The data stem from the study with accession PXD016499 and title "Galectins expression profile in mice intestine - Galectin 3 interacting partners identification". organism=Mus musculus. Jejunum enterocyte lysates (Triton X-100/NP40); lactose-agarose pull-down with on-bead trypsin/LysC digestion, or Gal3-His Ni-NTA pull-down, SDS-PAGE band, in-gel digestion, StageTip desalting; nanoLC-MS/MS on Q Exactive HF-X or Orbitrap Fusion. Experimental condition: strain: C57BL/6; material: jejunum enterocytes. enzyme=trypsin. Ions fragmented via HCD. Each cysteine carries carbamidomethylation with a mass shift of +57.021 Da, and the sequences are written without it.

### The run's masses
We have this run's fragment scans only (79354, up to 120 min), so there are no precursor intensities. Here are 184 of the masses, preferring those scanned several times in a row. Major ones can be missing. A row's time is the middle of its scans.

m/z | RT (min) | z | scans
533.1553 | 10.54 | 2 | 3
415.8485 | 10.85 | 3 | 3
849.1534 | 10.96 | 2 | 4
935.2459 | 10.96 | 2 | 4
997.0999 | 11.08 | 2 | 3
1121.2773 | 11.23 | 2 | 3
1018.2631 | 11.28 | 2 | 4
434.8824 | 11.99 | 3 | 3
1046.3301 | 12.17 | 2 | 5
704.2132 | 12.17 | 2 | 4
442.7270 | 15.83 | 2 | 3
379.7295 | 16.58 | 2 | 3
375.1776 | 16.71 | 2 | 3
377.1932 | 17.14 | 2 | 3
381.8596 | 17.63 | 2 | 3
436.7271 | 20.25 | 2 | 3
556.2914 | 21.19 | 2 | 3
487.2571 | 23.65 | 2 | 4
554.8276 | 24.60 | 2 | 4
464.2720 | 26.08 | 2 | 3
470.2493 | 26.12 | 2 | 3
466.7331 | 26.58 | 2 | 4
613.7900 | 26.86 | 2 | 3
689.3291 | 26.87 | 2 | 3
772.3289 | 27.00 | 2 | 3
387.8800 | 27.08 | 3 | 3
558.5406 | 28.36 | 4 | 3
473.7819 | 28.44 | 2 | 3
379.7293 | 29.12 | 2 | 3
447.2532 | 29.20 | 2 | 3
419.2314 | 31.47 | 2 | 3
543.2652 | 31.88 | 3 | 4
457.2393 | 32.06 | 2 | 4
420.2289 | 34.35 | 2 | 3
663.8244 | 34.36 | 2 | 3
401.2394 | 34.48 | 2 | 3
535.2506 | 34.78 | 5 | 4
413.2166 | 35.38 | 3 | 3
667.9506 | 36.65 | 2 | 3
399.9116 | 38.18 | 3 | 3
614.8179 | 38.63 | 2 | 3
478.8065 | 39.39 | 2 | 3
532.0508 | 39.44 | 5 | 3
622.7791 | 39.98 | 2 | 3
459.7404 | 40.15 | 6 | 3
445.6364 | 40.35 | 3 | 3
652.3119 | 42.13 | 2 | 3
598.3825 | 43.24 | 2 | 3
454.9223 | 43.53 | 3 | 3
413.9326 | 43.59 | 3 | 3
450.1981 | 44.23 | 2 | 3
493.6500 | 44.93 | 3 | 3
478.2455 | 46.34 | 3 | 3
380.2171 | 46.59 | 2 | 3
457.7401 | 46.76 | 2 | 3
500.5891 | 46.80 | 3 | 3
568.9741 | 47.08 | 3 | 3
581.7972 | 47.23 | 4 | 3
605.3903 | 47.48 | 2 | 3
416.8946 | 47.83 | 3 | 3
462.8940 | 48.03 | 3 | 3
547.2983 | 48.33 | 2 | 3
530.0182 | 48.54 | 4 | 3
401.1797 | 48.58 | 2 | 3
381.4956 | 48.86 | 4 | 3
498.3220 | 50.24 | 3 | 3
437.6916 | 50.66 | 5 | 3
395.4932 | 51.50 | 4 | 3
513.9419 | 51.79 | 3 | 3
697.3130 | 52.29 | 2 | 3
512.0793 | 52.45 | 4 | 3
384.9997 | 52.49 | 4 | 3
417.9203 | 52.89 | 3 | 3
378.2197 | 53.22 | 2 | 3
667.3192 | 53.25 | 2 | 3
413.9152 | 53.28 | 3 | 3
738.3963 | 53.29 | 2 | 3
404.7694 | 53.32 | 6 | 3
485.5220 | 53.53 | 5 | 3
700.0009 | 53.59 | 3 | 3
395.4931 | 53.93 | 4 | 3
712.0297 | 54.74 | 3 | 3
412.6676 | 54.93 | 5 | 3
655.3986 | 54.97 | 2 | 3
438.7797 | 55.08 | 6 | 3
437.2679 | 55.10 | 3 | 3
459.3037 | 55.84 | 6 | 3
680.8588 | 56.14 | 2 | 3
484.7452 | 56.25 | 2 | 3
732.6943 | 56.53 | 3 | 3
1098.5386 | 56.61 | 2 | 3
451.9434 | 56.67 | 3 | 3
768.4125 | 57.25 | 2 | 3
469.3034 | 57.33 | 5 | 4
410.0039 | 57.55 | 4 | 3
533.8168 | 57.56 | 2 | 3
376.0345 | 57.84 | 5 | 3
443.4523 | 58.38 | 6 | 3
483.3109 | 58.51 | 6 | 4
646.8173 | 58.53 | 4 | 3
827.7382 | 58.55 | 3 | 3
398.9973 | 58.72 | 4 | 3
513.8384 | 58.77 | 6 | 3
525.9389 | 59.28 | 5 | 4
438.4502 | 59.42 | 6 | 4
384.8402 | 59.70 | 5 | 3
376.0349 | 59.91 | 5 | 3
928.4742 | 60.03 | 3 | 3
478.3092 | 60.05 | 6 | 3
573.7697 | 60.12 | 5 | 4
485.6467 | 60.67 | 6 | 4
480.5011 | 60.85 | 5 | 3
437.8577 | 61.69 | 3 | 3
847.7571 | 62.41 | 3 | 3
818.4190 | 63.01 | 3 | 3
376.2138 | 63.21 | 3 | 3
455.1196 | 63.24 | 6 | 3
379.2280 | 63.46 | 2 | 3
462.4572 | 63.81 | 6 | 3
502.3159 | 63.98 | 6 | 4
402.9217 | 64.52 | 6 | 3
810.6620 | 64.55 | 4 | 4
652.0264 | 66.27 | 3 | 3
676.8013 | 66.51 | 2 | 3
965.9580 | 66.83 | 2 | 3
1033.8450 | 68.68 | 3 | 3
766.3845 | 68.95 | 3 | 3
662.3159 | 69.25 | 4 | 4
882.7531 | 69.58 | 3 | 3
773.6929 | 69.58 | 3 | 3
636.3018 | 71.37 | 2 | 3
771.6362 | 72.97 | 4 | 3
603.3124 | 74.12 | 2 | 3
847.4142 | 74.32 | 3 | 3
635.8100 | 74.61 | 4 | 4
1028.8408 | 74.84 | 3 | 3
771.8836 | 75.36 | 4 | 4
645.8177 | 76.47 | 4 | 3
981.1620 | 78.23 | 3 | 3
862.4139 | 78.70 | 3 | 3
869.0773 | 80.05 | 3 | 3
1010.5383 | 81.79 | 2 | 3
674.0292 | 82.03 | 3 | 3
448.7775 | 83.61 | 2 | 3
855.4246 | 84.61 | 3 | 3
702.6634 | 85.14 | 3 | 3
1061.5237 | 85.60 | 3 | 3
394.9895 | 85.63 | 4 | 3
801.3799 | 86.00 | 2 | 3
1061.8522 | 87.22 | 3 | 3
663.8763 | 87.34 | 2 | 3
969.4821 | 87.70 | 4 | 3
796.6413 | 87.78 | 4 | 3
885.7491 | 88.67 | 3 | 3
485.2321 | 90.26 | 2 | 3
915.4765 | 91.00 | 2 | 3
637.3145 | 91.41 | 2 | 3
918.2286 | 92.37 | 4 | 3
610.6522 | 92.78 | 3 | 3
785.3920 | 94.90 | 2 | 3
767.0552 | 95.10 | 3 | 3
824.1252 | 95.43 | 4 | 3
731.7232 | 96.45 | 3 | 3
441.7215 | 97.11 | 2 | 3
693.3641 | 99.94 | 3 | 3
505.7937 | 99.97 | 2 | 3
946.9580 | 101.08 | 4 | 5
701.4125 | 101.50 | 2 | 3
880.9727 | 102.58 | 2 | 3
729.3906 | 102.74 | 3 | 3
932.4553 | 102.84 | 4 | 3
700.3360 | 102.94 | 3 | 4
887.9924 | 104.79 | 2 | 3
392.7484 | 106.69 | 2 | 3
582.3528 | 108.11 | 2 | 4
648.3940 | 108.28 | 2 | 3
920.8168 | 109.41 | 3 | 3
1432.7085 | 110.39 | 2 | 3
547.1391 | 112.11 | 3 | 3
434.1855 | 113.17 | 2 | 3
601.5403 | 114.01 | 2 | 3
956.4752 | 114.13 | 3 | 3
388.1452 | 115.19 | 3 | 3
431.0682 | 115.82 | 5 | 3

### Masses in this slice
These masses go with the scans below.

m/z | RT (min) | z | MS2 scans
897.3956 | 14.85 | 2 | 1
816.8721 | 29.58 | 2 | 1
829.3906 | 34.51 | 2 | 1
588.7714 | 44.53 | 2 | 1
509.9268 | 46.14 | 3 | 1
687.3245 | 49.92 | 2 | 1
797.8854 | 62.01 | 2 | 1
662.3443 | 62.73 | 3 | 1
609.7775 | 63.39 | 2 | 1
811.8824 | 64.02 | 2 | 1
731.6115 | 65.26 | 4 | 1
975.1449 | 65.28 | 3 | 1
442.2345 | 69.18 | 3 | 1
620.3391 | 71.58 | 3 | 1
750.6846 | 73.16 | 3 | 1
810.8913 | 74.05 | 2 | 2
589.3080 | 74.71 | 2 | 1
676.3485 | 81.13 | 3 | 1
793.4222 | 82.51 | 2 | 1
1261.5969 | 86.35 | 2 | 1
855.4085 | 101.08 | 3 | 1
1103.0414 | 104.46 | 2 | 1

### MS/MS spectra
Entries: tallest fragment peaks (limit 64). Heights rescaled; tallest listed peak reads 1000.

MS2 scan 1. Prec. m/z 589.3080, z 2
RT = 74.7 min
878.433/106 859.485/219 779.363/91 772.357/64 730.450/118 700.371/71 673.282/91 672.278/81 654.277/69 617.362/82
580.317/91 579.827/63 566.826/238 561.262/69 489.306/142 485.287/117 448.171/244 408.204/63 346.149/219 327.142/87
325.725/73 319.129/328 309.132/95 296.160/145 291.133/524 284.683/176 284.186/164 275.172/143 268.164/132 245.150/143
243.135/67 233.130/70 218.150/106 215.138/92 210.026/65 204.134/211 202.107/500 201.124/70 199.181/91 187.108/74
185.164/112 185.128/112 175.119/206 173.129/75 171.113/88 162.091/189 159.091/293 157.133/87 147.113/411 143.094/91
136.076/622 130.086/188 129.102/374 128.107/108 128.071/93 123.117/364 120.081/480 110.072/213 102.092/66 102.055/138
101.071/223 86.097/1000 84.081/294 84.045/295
Peak assignments: imm L/I (86.10), imm Y (136.08), a2 (291.13), y1 (147.11), y1-H2O (129.10), b2 (319.13), imm E-H2O (84.05), imm K-NH3 (84.08), b3 (448.17), imm Q (101.07), y8 (859.49), y2 (204.13), a1 (162.09), y1-NH3 (130.09), y3 (275.17), y5 (489.31), imm E (102.06), y7 (730.45), int LA (185.13), int TL (215.14), int LA-CO (157.13), y6 (617.36), b5-NH3 (672.28), y2-NH3 (187.11), b4 (561.26), int EL (243.14), b6-H2O (772.36)
Rank 1: (+26)-YEELQTLAGK, probability 0.85

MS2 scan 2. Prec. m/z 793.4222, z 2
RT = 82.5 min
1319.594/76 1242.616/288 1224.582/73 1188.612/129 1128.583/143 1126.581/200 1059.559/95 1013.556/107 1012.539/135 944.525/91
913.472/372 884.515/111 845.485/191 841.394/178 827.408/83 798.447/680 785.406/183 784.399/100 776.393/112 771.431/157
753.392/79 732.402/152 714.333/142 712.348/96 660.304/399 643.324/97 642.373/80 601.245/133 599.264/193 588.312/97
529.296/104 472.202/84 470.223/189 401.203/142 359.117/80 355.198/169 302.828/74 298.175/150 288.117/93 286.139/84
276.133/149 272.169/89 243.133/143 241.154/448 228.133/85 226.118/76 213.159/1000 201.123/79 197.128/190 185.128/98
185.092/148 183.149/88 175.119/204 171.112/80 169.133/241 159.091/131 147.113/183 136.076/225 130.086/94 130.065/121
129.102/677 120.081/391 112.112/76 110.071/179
Peak assignments: y7 (798.45), imm F (120.08), y8 (913.47), y1 (175.12), y10 (1126.58), y9 (1012.54), b2 (185.13), y5 (588.31)
Rank 1: LAFQNVDPLGENIR, probability 0.99

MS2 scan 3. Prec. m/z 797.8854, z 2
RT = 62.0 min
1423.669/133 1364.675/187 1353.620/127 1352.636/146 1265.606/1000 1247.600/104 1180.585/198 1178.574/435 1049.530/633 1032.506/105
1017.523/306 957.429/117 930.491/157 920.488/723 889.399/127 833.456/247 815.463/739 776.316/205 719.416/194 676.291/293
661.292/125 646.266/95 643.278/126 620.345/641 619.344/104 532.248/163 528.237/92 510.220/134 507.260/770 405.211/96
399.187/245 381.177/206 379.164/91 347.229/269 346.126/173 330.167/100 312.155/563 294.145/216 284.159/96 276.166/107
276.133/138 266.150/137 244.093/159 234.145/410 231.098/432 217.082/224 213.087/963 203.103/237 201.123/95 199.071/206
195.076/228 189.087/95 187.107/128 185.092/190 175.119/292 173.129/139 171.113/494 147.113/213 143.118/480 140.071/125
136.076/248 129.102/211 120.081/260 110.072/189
Peak assignments: y11 (1265.61), b2-H2O (213.09), y4 (507.26), y8 (920.49), y5 (620.35), y9 (1049.53), b3-H2O (312.16), y10 (1178.57), b2 (231.10), y2 (234.15), y3 (347.23), y7 (833.46), b4-H2O (399.19), a2 (203.10), int SE (217.08), y1 (147.11), y1-H2O (129.10), int SE-H2O (199.07), y6 (719.42), y12 (1364.68), int SEE (346.13), int TV-CO (173.13), int VS (187.11), y9-NH3 (1032.51), y11-H2O (1247.60), b3 (330.17), int SE-CO (189.09), int TV (201.12)
Rank 1: ETVSEESNVLCLSK, probability 0.99

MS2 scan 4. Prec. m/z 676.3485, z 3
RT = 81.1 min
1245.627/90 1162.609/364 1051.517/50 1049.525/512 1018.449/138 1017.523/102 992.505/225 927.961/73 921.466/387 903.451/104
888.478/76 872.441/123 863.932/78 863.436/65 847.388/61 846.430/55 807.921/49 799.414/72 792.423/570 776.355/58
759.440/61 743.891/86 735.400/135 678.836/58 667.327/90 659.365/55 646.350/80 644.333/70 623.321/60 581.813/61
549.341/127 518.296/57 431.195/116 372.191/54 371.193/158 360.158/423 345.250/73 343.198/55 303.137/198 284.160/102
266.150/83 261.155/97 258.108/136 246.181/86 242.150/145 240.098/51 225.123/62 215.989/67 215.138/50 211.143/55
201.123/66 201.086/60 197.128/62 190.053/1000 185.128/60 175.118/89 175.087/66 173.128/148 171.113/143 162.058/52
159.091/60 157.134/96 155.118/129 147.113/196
Peak assignments: b8-H2O (992.51), y1 (147.11), int EQL (371.19), y14^2+ (872.44), y8 (1017.52), b2 (284.16), y2 (261.16), y10 (1245.63), y12^2+ (743.89), b2-H2O (266.15), y5 (646.35), y14-NH3^2+ (863.93), y7 (888.48), y15-NH3^2+ (927.96), y13-NH3^2+ (799.41), y14-H2O^2+ (863.44), y6 (759.44), y10^2+ (623.32), y11-NH3^2+ (678.84), y4 (518.30), y3-H2O (372.19), y13^2+ (807.92)
Rank 1: (ac)-LQEQLQDLEELQKENK, probability 0.75

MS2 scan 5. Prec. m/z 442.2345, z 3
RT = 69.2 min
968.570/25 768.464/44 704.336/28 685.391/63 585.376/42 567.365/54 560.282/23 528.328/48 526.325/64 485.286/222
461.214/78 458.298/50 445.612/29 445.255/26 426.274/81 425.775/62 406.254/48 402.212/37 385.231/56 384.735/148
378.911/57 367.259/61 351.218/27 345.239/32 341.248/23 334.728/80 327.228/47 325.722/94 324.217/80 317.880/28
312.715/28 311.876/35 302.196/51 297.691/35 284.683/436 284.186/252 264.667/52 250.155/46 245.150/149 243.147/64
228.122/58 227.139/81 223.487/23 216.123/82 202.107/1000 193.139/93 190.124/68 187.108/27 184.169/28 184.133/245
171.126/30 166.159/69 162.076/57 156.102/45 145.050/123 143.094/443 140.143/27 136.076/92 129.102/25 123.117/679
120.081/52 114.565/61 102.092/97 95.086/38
Peak assignments: none
Rank 1: unidentified

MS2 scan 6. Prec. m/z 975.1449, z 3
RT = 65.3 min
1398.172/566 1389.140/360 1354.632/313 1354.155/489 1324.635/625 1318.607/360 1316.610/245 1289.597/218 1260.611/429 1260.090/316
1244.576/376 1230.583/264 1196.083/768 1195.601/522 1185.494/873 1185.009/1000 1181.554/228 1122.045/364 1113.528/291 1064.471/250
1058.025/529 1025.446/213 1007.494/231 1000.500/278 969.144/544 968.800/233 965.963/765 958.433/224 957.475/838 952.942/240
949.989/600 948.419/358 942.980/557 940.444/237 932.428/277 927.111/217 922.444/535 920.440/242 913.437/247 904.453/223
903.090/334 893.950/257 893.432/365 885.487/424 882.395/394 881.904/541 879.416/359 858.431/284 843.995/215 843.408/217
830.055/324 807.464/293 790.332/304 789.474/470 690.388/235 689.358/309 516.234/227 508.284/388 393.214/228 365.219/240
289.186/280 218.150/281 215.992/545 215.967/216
Peak assignments: b16^2+ (965.96), y23^2+ (1324.64), y17^2+ (949.99), y24^2+ (1398.17), precursor-H2O^3+ (969.14), y19^2+ (1058.03), y21^2+ (1195.60), b21^2+ (1244.58), y16^2+ (893.43), y20^2+ (1122.05), b24^2+ (1389.14), y22^2+ (1260.09), y12^2+ (689.36), y20-NH3^2+ (1113.53), y2 (218.15), y3 (289.19), y18^2+ (1007.49), b8 (1025.45)
Rank 1: KFEEFQTDLAAHEERVNEVSQFAAK, probability 0.99

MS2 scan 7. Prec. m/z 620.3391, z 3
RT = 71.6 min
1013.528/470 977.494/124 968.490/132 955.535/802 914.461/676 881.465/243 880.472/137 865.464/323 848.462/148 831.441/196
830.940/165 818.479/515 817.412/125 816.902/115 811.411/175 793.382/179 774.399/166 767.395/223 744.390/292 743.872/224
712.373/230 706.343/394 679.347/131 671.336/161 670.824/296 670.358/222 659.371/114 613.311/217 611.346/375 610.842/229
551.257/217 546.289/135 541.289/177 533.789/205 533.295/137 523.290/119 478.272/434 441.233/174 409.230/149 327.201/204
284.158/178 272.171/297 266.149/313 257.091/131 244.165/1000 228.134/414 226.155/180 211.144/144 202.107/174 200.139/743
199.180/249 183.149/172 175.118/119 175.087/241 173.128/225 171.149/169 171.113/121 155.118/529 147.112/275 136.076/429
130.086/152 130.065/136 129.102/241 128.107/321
Peak assignments: imm Y (136.08), y7 (865.46), b11-NH3^2+ (670.82), b6 (744.39), y1 (147.11), b7 (881.47), y1-H2O (129.10), b12^2+ (743.87), y13^2+ M+1 (831.44), b9^2+ (541.29), b7^2+ (441.23), a2 (171.15), y13^2+ (830.94), y1-NH3 (130.09), y14^2+ (880.47), b11^2+ (679.35)
Rank 1: VVYRPEHISFEELLK, probability 0.99
Likely interfering peptide: NLVFSDGYVVK [z=2] - b2 (228.13), b3 (327.20), y7 (767.40), y8 (914.46), y9 (1013.53)

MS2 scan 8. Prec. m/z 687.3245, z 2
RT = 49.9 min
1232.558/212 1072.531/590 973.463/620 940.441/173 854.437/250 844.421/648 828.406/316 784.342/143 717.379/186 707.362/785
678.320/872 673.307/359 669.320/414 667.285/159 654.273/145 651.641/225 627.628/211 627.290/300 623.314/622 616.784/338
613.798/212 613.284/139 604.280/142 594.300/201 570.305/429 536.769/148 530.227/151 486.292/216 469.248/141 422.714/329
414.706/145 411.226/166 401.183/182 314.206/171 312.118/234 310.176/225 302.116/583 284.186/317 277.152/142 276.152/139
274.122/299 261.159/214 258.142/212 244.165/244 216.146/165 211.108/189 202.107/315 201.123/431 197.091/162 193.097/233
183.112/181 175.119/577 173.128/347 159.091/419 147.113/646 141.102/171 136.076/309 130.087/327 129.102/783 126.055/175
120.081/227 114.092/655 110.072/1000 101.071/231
Peak assignments: imm H (110.07), precursor-H2O^2+ (678.32), y5 (707.36), a1 (114.09), y6 (844.42), y7 (973.46), y8 (1072.53), b2 (302.12), y1 (175.12), y4 (570.31), y9^2+ (616.78), y6^2+ (422.71), a2 (274.12), imm F (120.08), y9 (1232.56), b3 (401.18), b5 (667.29), b4 (530.23), y8^2+ (536.77)
Rank 1: (ac)-VCVEHHTFFR, probability 0.90

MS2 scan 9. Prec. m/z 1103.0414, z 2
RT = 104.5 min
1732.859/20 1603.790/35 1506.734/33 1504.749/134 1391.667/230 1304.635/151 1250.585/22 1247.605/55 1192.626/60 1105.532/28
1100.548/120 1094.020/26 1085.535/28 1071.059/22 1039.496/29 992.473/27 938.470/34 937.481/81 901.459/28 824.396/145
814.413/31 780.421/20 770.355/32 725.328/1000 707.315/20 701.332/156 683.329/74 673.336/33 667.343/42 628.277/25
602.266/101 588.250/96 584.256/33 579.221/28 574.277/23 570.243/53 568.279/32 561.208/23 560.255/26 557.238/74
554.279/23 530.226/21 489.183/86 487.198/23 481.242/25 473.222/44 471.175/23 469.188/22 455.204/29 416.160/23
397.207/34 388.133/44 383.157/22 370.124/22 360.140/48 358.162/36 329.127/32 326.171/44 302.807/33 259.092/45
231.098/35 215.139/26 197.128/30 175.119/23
Peak assignments: y6 (725.33), y12 (1391.67), b6 (701.33), y11 (1304.64), y7 (824.40), y13 (1504.75), y9 (1100.55), b5 (602.27), int TEEE (489.18), y8 (937.48), y4 (557.24), b6-H2O (683.33), y10 (1247.61), int TEE (360.14), int EE (259.09), b4 (473.22), int EEE (388.13), b3-H2O (326.17), int EEV (358.16), int TE (231.10), y3 (397.21), b5-H2O (584.26), a6 (673.34), int PAC (329.13), b7 (814.41), b2-H2O (197.13), b8 (901.46), b10 (1105.53), int PACSY (579.22), precursor-H2O^2+ (1094.02), b2 (215.14), y5 (628.28), int GFYL (481.24), int PACS (416.16), b11-H2O (1250.59), int EEE-H2O (370.12), y15 (1732.86), y6-H2O (707.32)
Rank 1: ITEEEVISGFYLVPACSYK, probability 0.99

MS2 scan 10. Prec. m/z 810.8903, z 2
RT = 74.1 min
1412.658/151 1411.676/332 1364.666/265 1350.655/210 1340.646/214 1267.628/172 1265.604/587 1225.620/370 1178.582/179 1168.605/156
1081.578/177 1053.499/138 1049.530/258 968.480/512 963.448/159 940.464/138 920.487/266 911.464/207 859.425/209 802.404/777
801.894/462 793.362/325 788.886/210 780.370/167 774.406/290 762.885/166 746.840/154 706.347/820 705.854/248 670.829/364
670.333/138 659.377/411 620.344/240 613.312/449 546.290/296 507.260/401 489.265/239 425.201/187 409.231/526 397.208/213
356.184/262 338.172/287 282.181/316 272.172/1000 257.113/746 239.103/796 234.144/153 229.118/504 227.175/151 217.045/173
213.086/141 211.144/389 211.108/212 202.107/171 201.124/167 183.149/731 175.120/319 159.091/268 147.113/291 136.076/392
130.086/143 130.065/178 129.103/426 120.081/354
Against scan 3, the neutral mass is about 26.01 Da heavier. Recurring here: scan 3's y2, y4, y5, y8, y9, y10, y11 and y12. Shifted by that mass: that scan's b2 to 257.11, b3 to 356.18.
Peak assignments: b2-H2O (239.10), b2 (257.11), y11 (1265.60), a2 (229.12), precursor-H2O^2+ (801.89), y1-H2O (129.10), y4 (507.26), y1 (147.11), b3-H2O (338.17), y8 (920.49), y12 (1364.67), b3 (356.18), y9 (1049.53), y5 (620.34), b4-H2O (425.20), y10 (1178.58), y2 (234.14), y1-NH3 (130.09)
Rank 1: (+26)-ETVSEESNVLCLSK, probability 0.85

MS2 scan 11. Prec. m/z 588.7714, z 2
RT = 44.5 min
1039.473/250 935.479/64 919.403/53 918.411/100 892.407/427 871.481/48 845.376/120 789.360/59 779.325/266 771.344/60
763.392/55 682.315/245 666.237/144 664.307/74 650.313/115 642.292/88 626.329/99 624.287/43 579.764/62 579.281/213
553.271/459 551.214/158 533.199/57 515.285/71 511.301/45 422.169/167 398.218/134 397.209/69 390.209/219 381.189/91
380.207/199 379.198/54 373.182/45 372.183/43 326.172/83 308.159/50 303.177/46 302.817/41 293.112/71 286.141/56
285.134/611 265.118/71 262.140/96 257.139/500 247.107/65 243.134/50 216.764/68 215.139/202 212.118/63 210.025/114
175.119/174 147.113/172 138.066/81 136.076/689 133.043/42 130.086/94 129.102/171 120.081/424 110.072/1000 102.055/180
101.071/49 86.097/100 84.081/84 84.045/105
Peak assignments: imm H (110.07), b2 (285.13), a2 (257.14), y7 (892.41), imm F (120.08), y6 (779.33), y8 (1039.47), b3-H2O (380.21), imm E (102.06), y1 (147.11), y1-H2O (129.10), y3 (422.17), y4 (551.21), y5 (666.24), b3 (398.22), imm E-H2O (84.05), imm L/I (86.10), b5 (626.33), y2 (262.14), y1-NH3 (130.09), imm K-NH3 (84.08), precursor-H2O^2+ (579.76), y4-H2O (533.20), b4 (511.30), imm C(cam) (133.04)
Rank 1: HFILDECDK, probability 0.99
Likely interfering peptide: FAQHGTFEYEYSQR [z=3] - y1 (175.12), y2 (303.18), y3 (390.21), y4 (553.27), y5 (682.32), y6 (845.38), b8 (918.41)

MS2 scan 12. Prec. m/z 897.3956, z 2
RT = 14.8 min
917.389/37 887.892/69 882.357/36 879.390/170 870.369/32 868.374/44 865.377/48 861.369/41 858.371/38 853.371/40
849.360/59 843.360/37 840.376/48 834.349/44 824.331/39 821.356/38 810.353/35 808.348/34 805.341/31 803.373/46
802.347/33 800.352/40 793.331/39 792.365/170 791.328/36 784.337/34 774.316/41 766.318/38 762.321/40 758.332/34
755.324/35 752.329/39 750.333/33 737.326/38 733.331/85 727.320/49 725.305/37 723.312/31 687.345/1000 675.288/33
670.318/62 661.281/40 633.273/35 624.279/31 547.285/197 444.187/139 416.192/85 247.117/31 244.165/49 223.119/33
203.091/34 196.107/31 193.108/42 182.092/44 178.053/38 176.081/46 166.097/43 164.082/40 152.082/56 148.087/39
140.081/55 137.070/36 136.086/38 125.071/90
Peak assignments: none
Rank 1: no reliable match

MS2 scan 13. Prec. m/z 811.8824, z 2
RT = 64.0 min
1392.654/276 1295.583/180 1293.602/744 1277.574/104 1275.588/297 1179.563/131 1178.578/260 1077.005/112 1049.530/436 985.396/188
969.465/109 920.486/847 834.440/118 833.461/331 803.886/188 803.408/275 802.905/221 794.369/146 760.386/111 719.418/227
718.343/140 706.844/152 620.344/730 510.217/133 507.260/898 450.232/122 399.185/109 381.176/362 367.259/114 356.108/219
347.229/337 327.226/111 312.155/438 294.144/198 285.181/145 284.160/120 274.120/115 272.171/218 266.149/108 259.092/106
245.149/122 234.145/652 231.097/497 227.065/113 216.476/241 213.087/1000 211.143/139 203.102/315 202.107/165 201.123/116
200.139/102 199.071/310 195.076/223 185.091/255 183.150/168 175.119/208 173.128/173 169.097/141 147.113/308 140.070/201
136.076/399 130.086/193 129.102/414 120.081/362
Relative to scan 3, the neutral mass is about 27.99 Da heavier. Shared peaks include scan 3's y3, y4, y5, y6, y7, y8, y9 and y10. Moved by the same mass: scan 3's y11 to 1293.60, y12 to 1392.65.
Peak assignments: b2-H2O (213.09), y4 (507.26), y8 (920.49), y11 (1293.60), y5 (620.34), y2 (234.15), b2 (231.10), b3-H2O (312.16), y9 (1049.53), y1-H2O (129.10), y3 (347.23), y7 (833.46), a2 (203.10), y1 (147.11), y11-H2O (1275.59), y12 (1392.65), y10 (1178.58), y6 (719.42), y1-NH3 (130.09), int TV-CO (173.13), int TV (201.12), int LC (274.12), int EE (259.09)
Rank 1: ETVS(fo)EESNVLCLSK, probability 0.90

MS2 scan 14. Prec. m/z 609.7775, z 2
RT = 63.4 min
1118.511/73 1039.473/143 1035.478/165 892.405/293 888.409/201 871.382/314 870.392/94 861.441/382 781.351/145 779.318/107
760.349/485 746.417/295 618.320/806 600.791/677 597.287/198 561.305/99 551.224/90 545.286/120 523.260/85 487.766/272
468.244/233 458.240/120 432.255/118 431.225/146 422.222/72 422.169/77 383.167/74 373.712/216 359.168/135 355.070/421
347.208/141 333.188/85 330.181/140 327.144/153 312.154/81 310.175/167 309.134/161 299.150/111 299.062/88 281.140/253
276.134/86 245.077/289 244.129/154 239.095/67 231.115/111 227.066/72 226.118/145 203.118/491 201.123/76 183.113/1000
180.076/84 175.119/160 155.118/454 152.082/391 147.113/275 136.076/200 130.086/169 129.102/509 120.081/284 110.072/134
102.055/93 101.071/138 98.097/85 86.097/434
Compared with scan 11, this peptide measures about 42.01 Da heavier. Recurring here: that scan's y1, y3, y6, y7 and y8. Shifted by that mass: scan 11's b2 to 327.14.
Peak assignments: y1-H2O (129.10), imm L/I (86.10), a1 (152.08), y7 (892.41), imm F (120.08), y1 (147.11), y1-NH3 (130.09), b2-H2O (309.13), y2-H2O (244.13), b2 (327.14), y8 (1039.47), imm H (110.07), a2 (299.15), y6 (779.32), imm E (102.06), b1 (180.08), y3 (422.17), b3-H2O (422.22)
Rank 1: (ac)-HFILDECDK, probability 0.85

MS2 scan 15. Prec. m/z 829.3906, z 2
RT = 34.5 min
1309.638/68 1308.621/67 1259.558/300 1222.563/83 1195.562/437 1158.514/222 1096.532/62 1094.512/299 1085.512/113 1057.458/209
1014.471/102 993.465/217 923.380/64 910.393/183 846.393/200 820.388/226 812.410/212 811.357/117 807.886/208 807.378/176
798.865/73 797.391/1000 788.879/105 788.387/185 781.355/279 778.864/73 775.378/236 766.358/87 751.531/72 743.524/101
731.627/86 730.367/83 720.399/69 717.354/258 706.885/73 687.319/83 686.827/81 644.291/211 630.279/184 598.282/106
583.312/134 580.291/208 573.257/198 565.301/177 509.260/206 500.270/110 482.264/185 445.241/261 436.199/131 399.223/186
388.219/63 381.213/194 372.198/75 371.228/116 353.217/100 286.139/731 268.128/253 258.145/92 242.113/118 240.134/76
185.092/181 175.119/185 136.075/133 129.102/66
Peak assignments: precursor-CH4SO^2+ (797.39), b3 (286.14), y10-CH4SO (1195.56), y10 (1259.56), y9-CH4SO (1094.51), y6 (781.36), y6-CH4SO (717.35), b3-H2O (268.13), precursor-H2O^2+ (820.39), y9 (1158.51), y8-CH4SO (993.47), y5 (644.29), y8 (1057.46), y5-CH4SO (580.29), y4-CH4SO (509.26), y7-CH4SO (846.39), y4 (573.26), b4-H2O (381.21), b4 (399.22), y1 (175.12), b5-H2O (482.26), y10^2+ (630.28), y7 (910.39), b2 (185.09), b6-H2O (583.31), y3 (436.20), a4 (371.23), b10 (1085.51), b5 (500.27), y10-CH4SO^2+ (598.28), b9 (1014.47), a3 (258.15), b11 (1222.56), b7-H2O (730.37), y11^2+ (686.83), y3-CH4SO (372.20)
Rank 1: (+26)-TGTITTFEHAHNM(ox)R, probability 0.80

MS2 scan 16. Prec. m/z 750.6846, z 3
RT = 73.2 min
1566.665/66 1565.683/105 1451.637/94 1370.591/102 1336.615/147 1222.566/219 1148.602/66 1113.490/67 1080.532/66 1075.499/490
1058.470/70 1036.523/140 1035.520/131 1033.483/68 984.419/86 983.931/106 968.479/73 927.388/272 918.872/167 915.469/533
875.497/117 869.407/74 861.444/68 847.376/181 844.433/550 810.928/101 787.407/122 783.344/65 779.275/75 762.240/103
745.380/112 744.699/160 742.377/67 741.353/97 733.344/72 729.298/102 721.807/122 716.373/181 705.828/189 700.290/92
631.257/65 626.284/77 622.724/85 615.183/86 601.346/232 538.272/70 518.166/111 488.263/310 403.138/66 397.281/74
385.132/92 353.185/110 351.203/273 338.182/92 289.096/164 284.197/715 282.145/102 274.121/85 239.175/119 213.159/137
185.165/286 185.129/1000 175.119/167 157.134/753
Peak assignments: b2 (185.13), a2 (157.13), b3 (284.20), y8 (844.43), y9 (915.47), y10 (1075.50), y4 (488.26), int IV-CO (185.17), y3 (351.20), y17^2+ (927.39), y5 (601.35), y11 (1222.57), y16^2+ (847.38), y6 (716.37), y17-NH3^2+ (918.87), int CGA (289.10), y12 (1336.62), int IV (213.16), y7 (787.41), y18^2+ (983.93), y14 (1565.68), y13 (1451.64), int IC (274.12), b4 (397.28), y10-NH3 (1058.47), int CGAN (403.14), y14^2+ (783.34)
Rank 1: AIVICGANDNFCAGADIHGFK, probability 0.99

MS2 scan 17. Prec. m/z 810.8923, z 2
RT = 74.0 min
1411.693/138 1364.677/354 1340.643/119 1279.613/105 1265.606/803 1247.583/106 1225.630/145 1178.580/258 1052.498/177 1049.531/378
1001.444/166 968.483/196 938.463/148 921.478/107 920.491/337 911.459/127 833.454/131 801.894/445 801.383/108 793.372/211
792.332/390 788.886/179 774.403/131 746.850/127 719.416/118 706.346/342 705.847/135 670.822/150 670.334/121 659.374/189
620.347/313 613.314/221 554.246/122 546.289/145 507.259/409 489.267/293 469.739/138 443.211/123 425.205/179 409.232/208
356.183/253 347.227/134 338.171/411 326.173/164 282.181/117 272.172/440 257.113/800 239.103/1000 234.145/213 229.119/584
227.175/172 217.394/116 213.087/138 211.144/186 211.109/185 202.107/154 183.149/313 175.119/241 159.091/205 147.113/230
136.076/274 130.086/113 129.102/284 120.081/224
The same precursor as scan 10 and at about the same time. Shared peaks include scan 10's y2, y4, y5, y8, y9, y10, y11 and y12.
Peak assignments: b2-H2O (239.10), y11 (1265.61), b2 (257.11), a2 (229.12), precursor-H2O^2+ (801.89), b3-H2O (338.17), y4 (507.26), y9 (1049.53), y12 (1364.68), y8 (920.49), y5 (620.35), y1-H2O (129.10), y10 (1178.58), b3 (356.18), y1 (147.11), y2 (234.15), b4-H2O (425.21), b9 (1001.44), y3 (347.23), y7 (833.45), b4 (443.21), b5-H2O (554.25), y6 (719.42), y1-NH3 (130.09), y11-H2O (1247.58)
Rank 1: (+26)-ETVSEESNVLCLSK, probability 0.85

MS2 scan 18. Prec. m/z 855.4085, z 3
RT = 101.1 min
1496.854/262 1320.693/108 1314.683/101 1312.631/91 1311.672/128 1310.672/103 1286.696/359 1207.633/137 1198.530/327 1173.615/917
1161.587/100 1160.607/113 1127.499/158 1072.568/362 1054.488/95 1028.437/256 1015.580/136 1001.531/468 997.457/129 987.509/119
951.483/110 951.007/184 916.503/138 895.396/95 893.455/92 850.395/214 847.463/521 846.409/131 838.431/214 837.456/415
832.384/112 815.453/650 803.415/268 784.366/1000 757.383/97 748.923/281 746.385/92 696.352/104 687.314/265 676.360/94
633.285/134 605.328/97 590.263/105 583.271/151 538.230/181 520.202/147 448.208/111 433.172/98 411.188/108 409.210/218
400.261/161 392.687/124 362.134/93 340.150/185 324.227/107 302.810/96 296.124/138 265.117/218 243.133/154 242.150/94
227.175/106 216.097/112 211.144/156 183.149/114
Peak assignments: y7 (784.37), y6 (687.31), y9 (1028.44), a2 (265.12), b8 (850.40), y10 (1127.50), b5-H2O (520.20), b6-H2O (633.29), b9 (997.46), y7^2+ (392.69), b8-H2O (832.38), y8-H2O^2+ (448.21), y5 (590.26), b4-H2O (433.17), y8-H2O (895.40), b3-H2O (362.13)
Rank 1: (ac)-SYSASIQAFQQIAVDEPPPEGCK, probability 0.35

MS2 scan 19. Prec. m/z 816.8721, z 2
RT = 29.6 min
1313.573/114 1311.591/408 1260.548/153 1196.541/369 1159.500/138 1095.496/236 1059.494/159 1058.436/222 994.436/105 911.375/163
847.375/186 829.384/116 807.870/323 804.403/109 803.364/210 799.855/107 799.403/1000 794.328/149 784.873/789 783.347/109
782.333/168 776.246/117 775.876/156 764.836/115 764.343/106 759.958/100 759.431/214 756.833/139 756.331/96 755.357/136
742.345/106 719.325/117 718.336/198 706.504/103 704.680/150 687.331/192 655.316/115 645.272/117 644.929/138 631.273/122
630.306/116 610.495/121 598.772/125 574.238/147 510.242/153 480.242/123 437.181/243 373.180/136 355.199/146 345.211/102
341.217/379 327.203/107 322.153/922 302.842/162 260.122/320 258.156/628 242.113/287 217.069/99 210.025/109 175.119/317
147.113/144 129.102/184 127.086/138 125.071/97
Peak assignments: y2 (322.15), precursor-CH4SO^2+ (784.87), y2-CH4SO (258.16), b12 (1311.59), y10-CH4SO (1196.54), precursor-H2O^2+ (807.87), b3 (260.12), y1 (175.12), b3-H2O (242.11), y3 (437.18), y9-CH4SO (1095.50), y8 (1058.44), y6-CH4SO (718.34), y7-CH4SO (847.38), y6 (782.33), y7 (911.38), b10 (1059.49), y4-CH4SO (510.24), y10 (1260.55), y4 (574.24), b4-H2O (355.20), y9 (1159.50), y3-CH4SO (373.18), y5 (645.27)
Rank 1: TGTITTFEHAHN(deam)M(ox)R, probability 0.99

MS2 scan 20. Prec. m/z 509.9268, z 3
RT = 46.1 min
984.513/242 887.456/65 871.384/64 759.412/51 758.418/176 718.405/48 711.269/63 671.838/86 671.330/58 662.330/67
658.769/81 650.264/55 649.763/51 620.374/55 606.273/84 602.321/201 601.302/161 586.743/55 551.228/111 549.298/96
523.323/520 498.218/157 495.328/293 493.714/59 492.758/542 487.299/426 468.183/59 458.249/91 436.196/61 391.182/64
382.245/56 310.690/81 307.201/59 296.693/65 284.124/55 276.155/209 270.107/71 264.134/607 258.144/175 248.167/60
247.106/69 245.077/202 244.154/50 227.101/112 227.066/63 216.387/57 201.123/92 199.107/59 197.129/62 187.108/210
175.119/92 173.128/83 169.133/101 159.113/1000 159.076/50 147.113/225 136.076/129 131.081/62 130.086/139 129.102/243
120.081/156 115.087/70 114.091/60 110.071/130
Peak assignments: a2 (159.11), y9^2+ (492.76), y4 (487.30), y1-H2O (129.10), y9 (984.51), y1 (147.11), b2 (187.11), y5 (602.32), y7 (758.42), int PEGVD (498.22), y1-NH3 (130.09), y10^2+ (549.30), y12^2+ M+1 (671.84), y12-H2O^2+ (662.33), y8 (887.46), y12^2+ (671.33), int PEG (284.12), y4^2+ (244.15)
Rank 1: SVEDLPEGVDPSRK, probability 0.99

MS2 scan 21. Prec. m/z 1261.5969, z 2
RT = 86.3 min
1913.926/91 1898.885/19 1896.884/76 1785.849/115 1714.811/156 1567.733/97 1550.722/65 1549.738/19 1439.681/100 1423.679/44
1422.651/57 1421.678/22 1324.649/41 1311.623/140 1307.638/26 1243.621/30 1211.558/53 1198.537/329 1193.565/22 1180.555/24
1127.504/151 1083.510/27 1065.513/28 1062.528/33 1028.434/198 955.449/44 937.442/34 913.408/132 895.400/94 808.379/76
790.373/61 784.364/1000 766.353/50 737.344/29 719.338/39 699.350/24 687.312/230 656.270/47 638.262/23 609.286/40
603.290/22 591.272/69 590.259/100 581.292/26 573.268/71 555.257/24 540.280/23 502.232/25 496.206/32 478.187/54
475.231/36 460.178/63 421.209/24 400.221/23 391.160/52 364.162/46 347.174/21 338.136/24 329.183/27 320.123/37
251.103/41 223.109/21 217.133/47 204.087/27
Peak assignments: y7 (784.36), y11 (1198.54), y6 (687.31), y9 (1028.43), y15 (1714.81), y10 (1127.50), y12 (1311.62), y8 (913.41), y16 (1785.85), y5 (590.26), y13 (1439.68), y14 (1567.73), y8-H2O (895.40), y17 (1913.93), b8 (808.38), y17-NH3 (1896.88), b6-H2O (591.27), y14-NH3 (1550.72), b8-H2O (790.37), y13-NH3 (1422.65), b5-H2O (478.19), b11 (1211.56), b4-H2O (391.16), y7-H2O (766.35), y3 (364.16), b9 (955.45), b2 (251.10), b12 (1324.65), b6 (609.29), b7-H2O (719.34), b3-H2O (320.12), int QAFQ (475.23), b9-H2O (937.44), b5 (496.21), b7 (737.34), b10 (1083.51), int SIQ (329.18), b12-NH3 (1307.64), a6 (581.29), b3 (338.14), int EPPP (421.21), int PPPEGC (638.26), int ASIQ (400.22), y13-H2O (1421.68), b11-H2O (1193.57), a2 (223.11), y14-H2O (1549.74)
Rank 1: SYSASIQAFQQIAVDEPPPEGCK, probability 0.99

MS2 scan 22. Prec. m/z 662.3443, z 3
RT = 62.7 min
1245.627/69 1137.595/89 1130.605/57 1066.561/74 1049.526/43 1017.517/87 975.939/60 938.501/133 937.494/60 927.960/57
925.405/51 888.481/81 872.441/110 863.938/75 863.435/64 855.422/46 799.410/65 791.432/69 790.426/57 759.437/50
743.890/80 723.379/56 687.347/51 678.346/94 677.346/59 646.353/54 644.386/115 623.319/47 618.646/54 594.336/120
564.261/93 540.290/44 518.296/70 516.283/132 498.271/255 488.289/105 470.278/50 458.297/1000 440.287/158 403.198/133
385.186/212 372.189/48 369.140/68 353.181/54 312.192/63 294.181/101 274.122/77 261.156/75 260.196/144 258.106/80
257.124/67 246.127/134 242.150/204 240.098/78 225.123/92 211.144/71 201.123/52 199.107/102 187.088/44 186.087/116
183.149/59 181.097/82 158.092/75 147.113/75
Peak assignments: b2 (242.15), y14^2+ (872.44), y11-H2O^2+ (678.35), b2-NH3 (225.12), y8 (1017.52), y7 (888.48), y12^2+ (743.89), y14-H2O^2+ M+1 (863.94), y2 (261.16), y1 (147.11), y4 (518.30), y10 (1245.63), y13-NH3^2+ (799.41), y14-H2O^2+ (863.44), y15-NH3^2+ (927.96), y9 (1130.61), y5 (646.35), b3-H2O (353.18), y11^2+ (687.35), y6 (759.44), y3-H2O (372.19), y10^2+ (623.32), b7 (855.42), y3-NH3^2+ (187.09)
Rank 1: LQEQLQDLEELQKENK, probability 0.99
Likely interfering peptide: NAAQFLLSTNDK [z=2] - b2 (186.09), b3 (257.12), y5 (564.26), y6 (677.35), y7 (790.43), y8 (937.49)

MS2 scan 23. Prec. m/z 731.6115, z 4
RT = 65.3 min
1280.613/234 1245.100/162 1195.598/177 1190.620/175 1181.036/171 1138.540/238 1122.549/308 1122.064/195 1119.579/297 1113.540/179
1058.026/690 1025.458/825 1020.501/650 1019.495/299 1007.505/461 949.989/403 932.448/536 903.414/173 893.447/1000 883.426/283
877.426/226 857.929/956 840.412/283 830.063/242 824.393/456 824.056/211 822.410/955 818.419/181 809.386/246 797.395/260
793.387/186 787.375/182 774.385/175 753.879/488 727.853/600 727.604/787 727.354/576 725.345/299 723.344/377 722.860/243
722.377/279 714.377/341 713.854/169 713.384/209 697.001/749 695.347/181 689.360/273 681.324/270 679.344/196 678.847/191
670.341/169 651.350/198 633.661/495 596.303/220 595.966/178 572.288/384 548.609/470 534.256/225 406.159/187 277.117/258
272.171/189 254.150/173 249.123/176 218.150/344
The same neutral mass as scan 6, in a different charge state and at about the same time. The peaks in common include that scan's y2, y12^2+, y16^2+, y17^2+, y18^2+, y19^2+, y20^2+ and y21^2+.
Peak assignments: y16^2+ (893.45), y15^2+ (857.93), y14^2+ (822.41), b8 (1025.46), precursor-NH3^4+ M+1 (727.60), y19^2+ (1058.03), precursor-NH3^4+ M+2 (727.85), precursor-NH3^4+ (727.35), y24^3+ (932.45), y17^3+ (633.66), y13^2+ (753.88), y14^3+ (548.61), y18^2+ (1007.51), y17^2+ (949.99), y15^3+ (572.29), y2 (218.15), b18^3+ (725.35), y22^3+ (840.41), y23^3+ (883.43), y12^2+ (689.36), b5 (681.32), y21^3+ (797.40), int FE (277.12), b6 (809.39), b21^3+ (830.06), b9 (1138.54), b11 (1280.61), b4 (534.26), y16^3+ M+1 (596.30), y6 (651.35), y20^2+ (1122.06), int FEE (406.16), b20^3+ (787.38), y20-NH3^2+ (1113.54), y16^3+ (595.97), y21^2+ (1195.60), int FE-CO (249.12)
Rank 1: KFEEFQTDLAAHEERVNEVSQFAAK, probability 0.99

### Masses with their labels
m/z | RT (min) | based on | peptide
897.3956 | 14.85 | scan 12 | not assigned
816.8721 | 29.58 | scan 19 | TGTITTFEHAHN(deam)M(ox)R
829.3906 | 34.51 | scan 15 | (+26)-TGTITTFEHAHNM(ox)R (uncertain)
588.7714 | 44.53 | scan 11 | HFILDECDK
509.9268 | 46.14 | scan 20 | SVEDLPEGVDPSRK
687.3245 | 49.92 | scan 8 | (ac)-VCVEHHTFFR
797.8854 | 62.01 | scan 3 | ETVSEESNVLCLSK
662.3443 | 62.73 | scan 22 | LQEQLQDLEELQKENK
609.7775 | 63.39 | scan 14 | (ac)-HFILDECDK
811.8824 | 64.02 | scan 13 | ETVS(fo)EESNVLCLSK
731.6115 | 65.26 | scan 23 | KFEEFQTDLAAHEERVNEVSQFAAK
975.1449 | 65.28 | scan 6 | KFEEFQTDLAAHEERVNEVSQFAAK
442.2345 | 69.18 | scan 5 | not assigned
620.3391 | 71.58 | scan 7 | VVYRPEHISFEELLK
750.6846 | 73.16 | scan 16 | AIVICGANDNFCAGADIHGFK
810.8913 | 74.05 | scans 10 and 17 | (+26)-ETVSEESNVLCLSK
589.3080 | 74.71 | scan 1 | (+26)-YEELQTLAGK
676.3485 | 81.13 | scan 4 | (ac)-LQEQLQDLEELQKENK (uncertain)
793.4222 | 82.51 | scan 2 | LAFQNVDPLGENIR
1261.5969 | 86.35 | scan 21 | SYSASIQAFQQIAVDEPPPEGCK
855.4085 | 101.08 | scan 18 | (ac)-SYSASIQAFQQIAVDEPPPEGCK (only a guess)
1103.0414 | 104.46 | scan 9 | ITEEEVISGFYLVPACSYK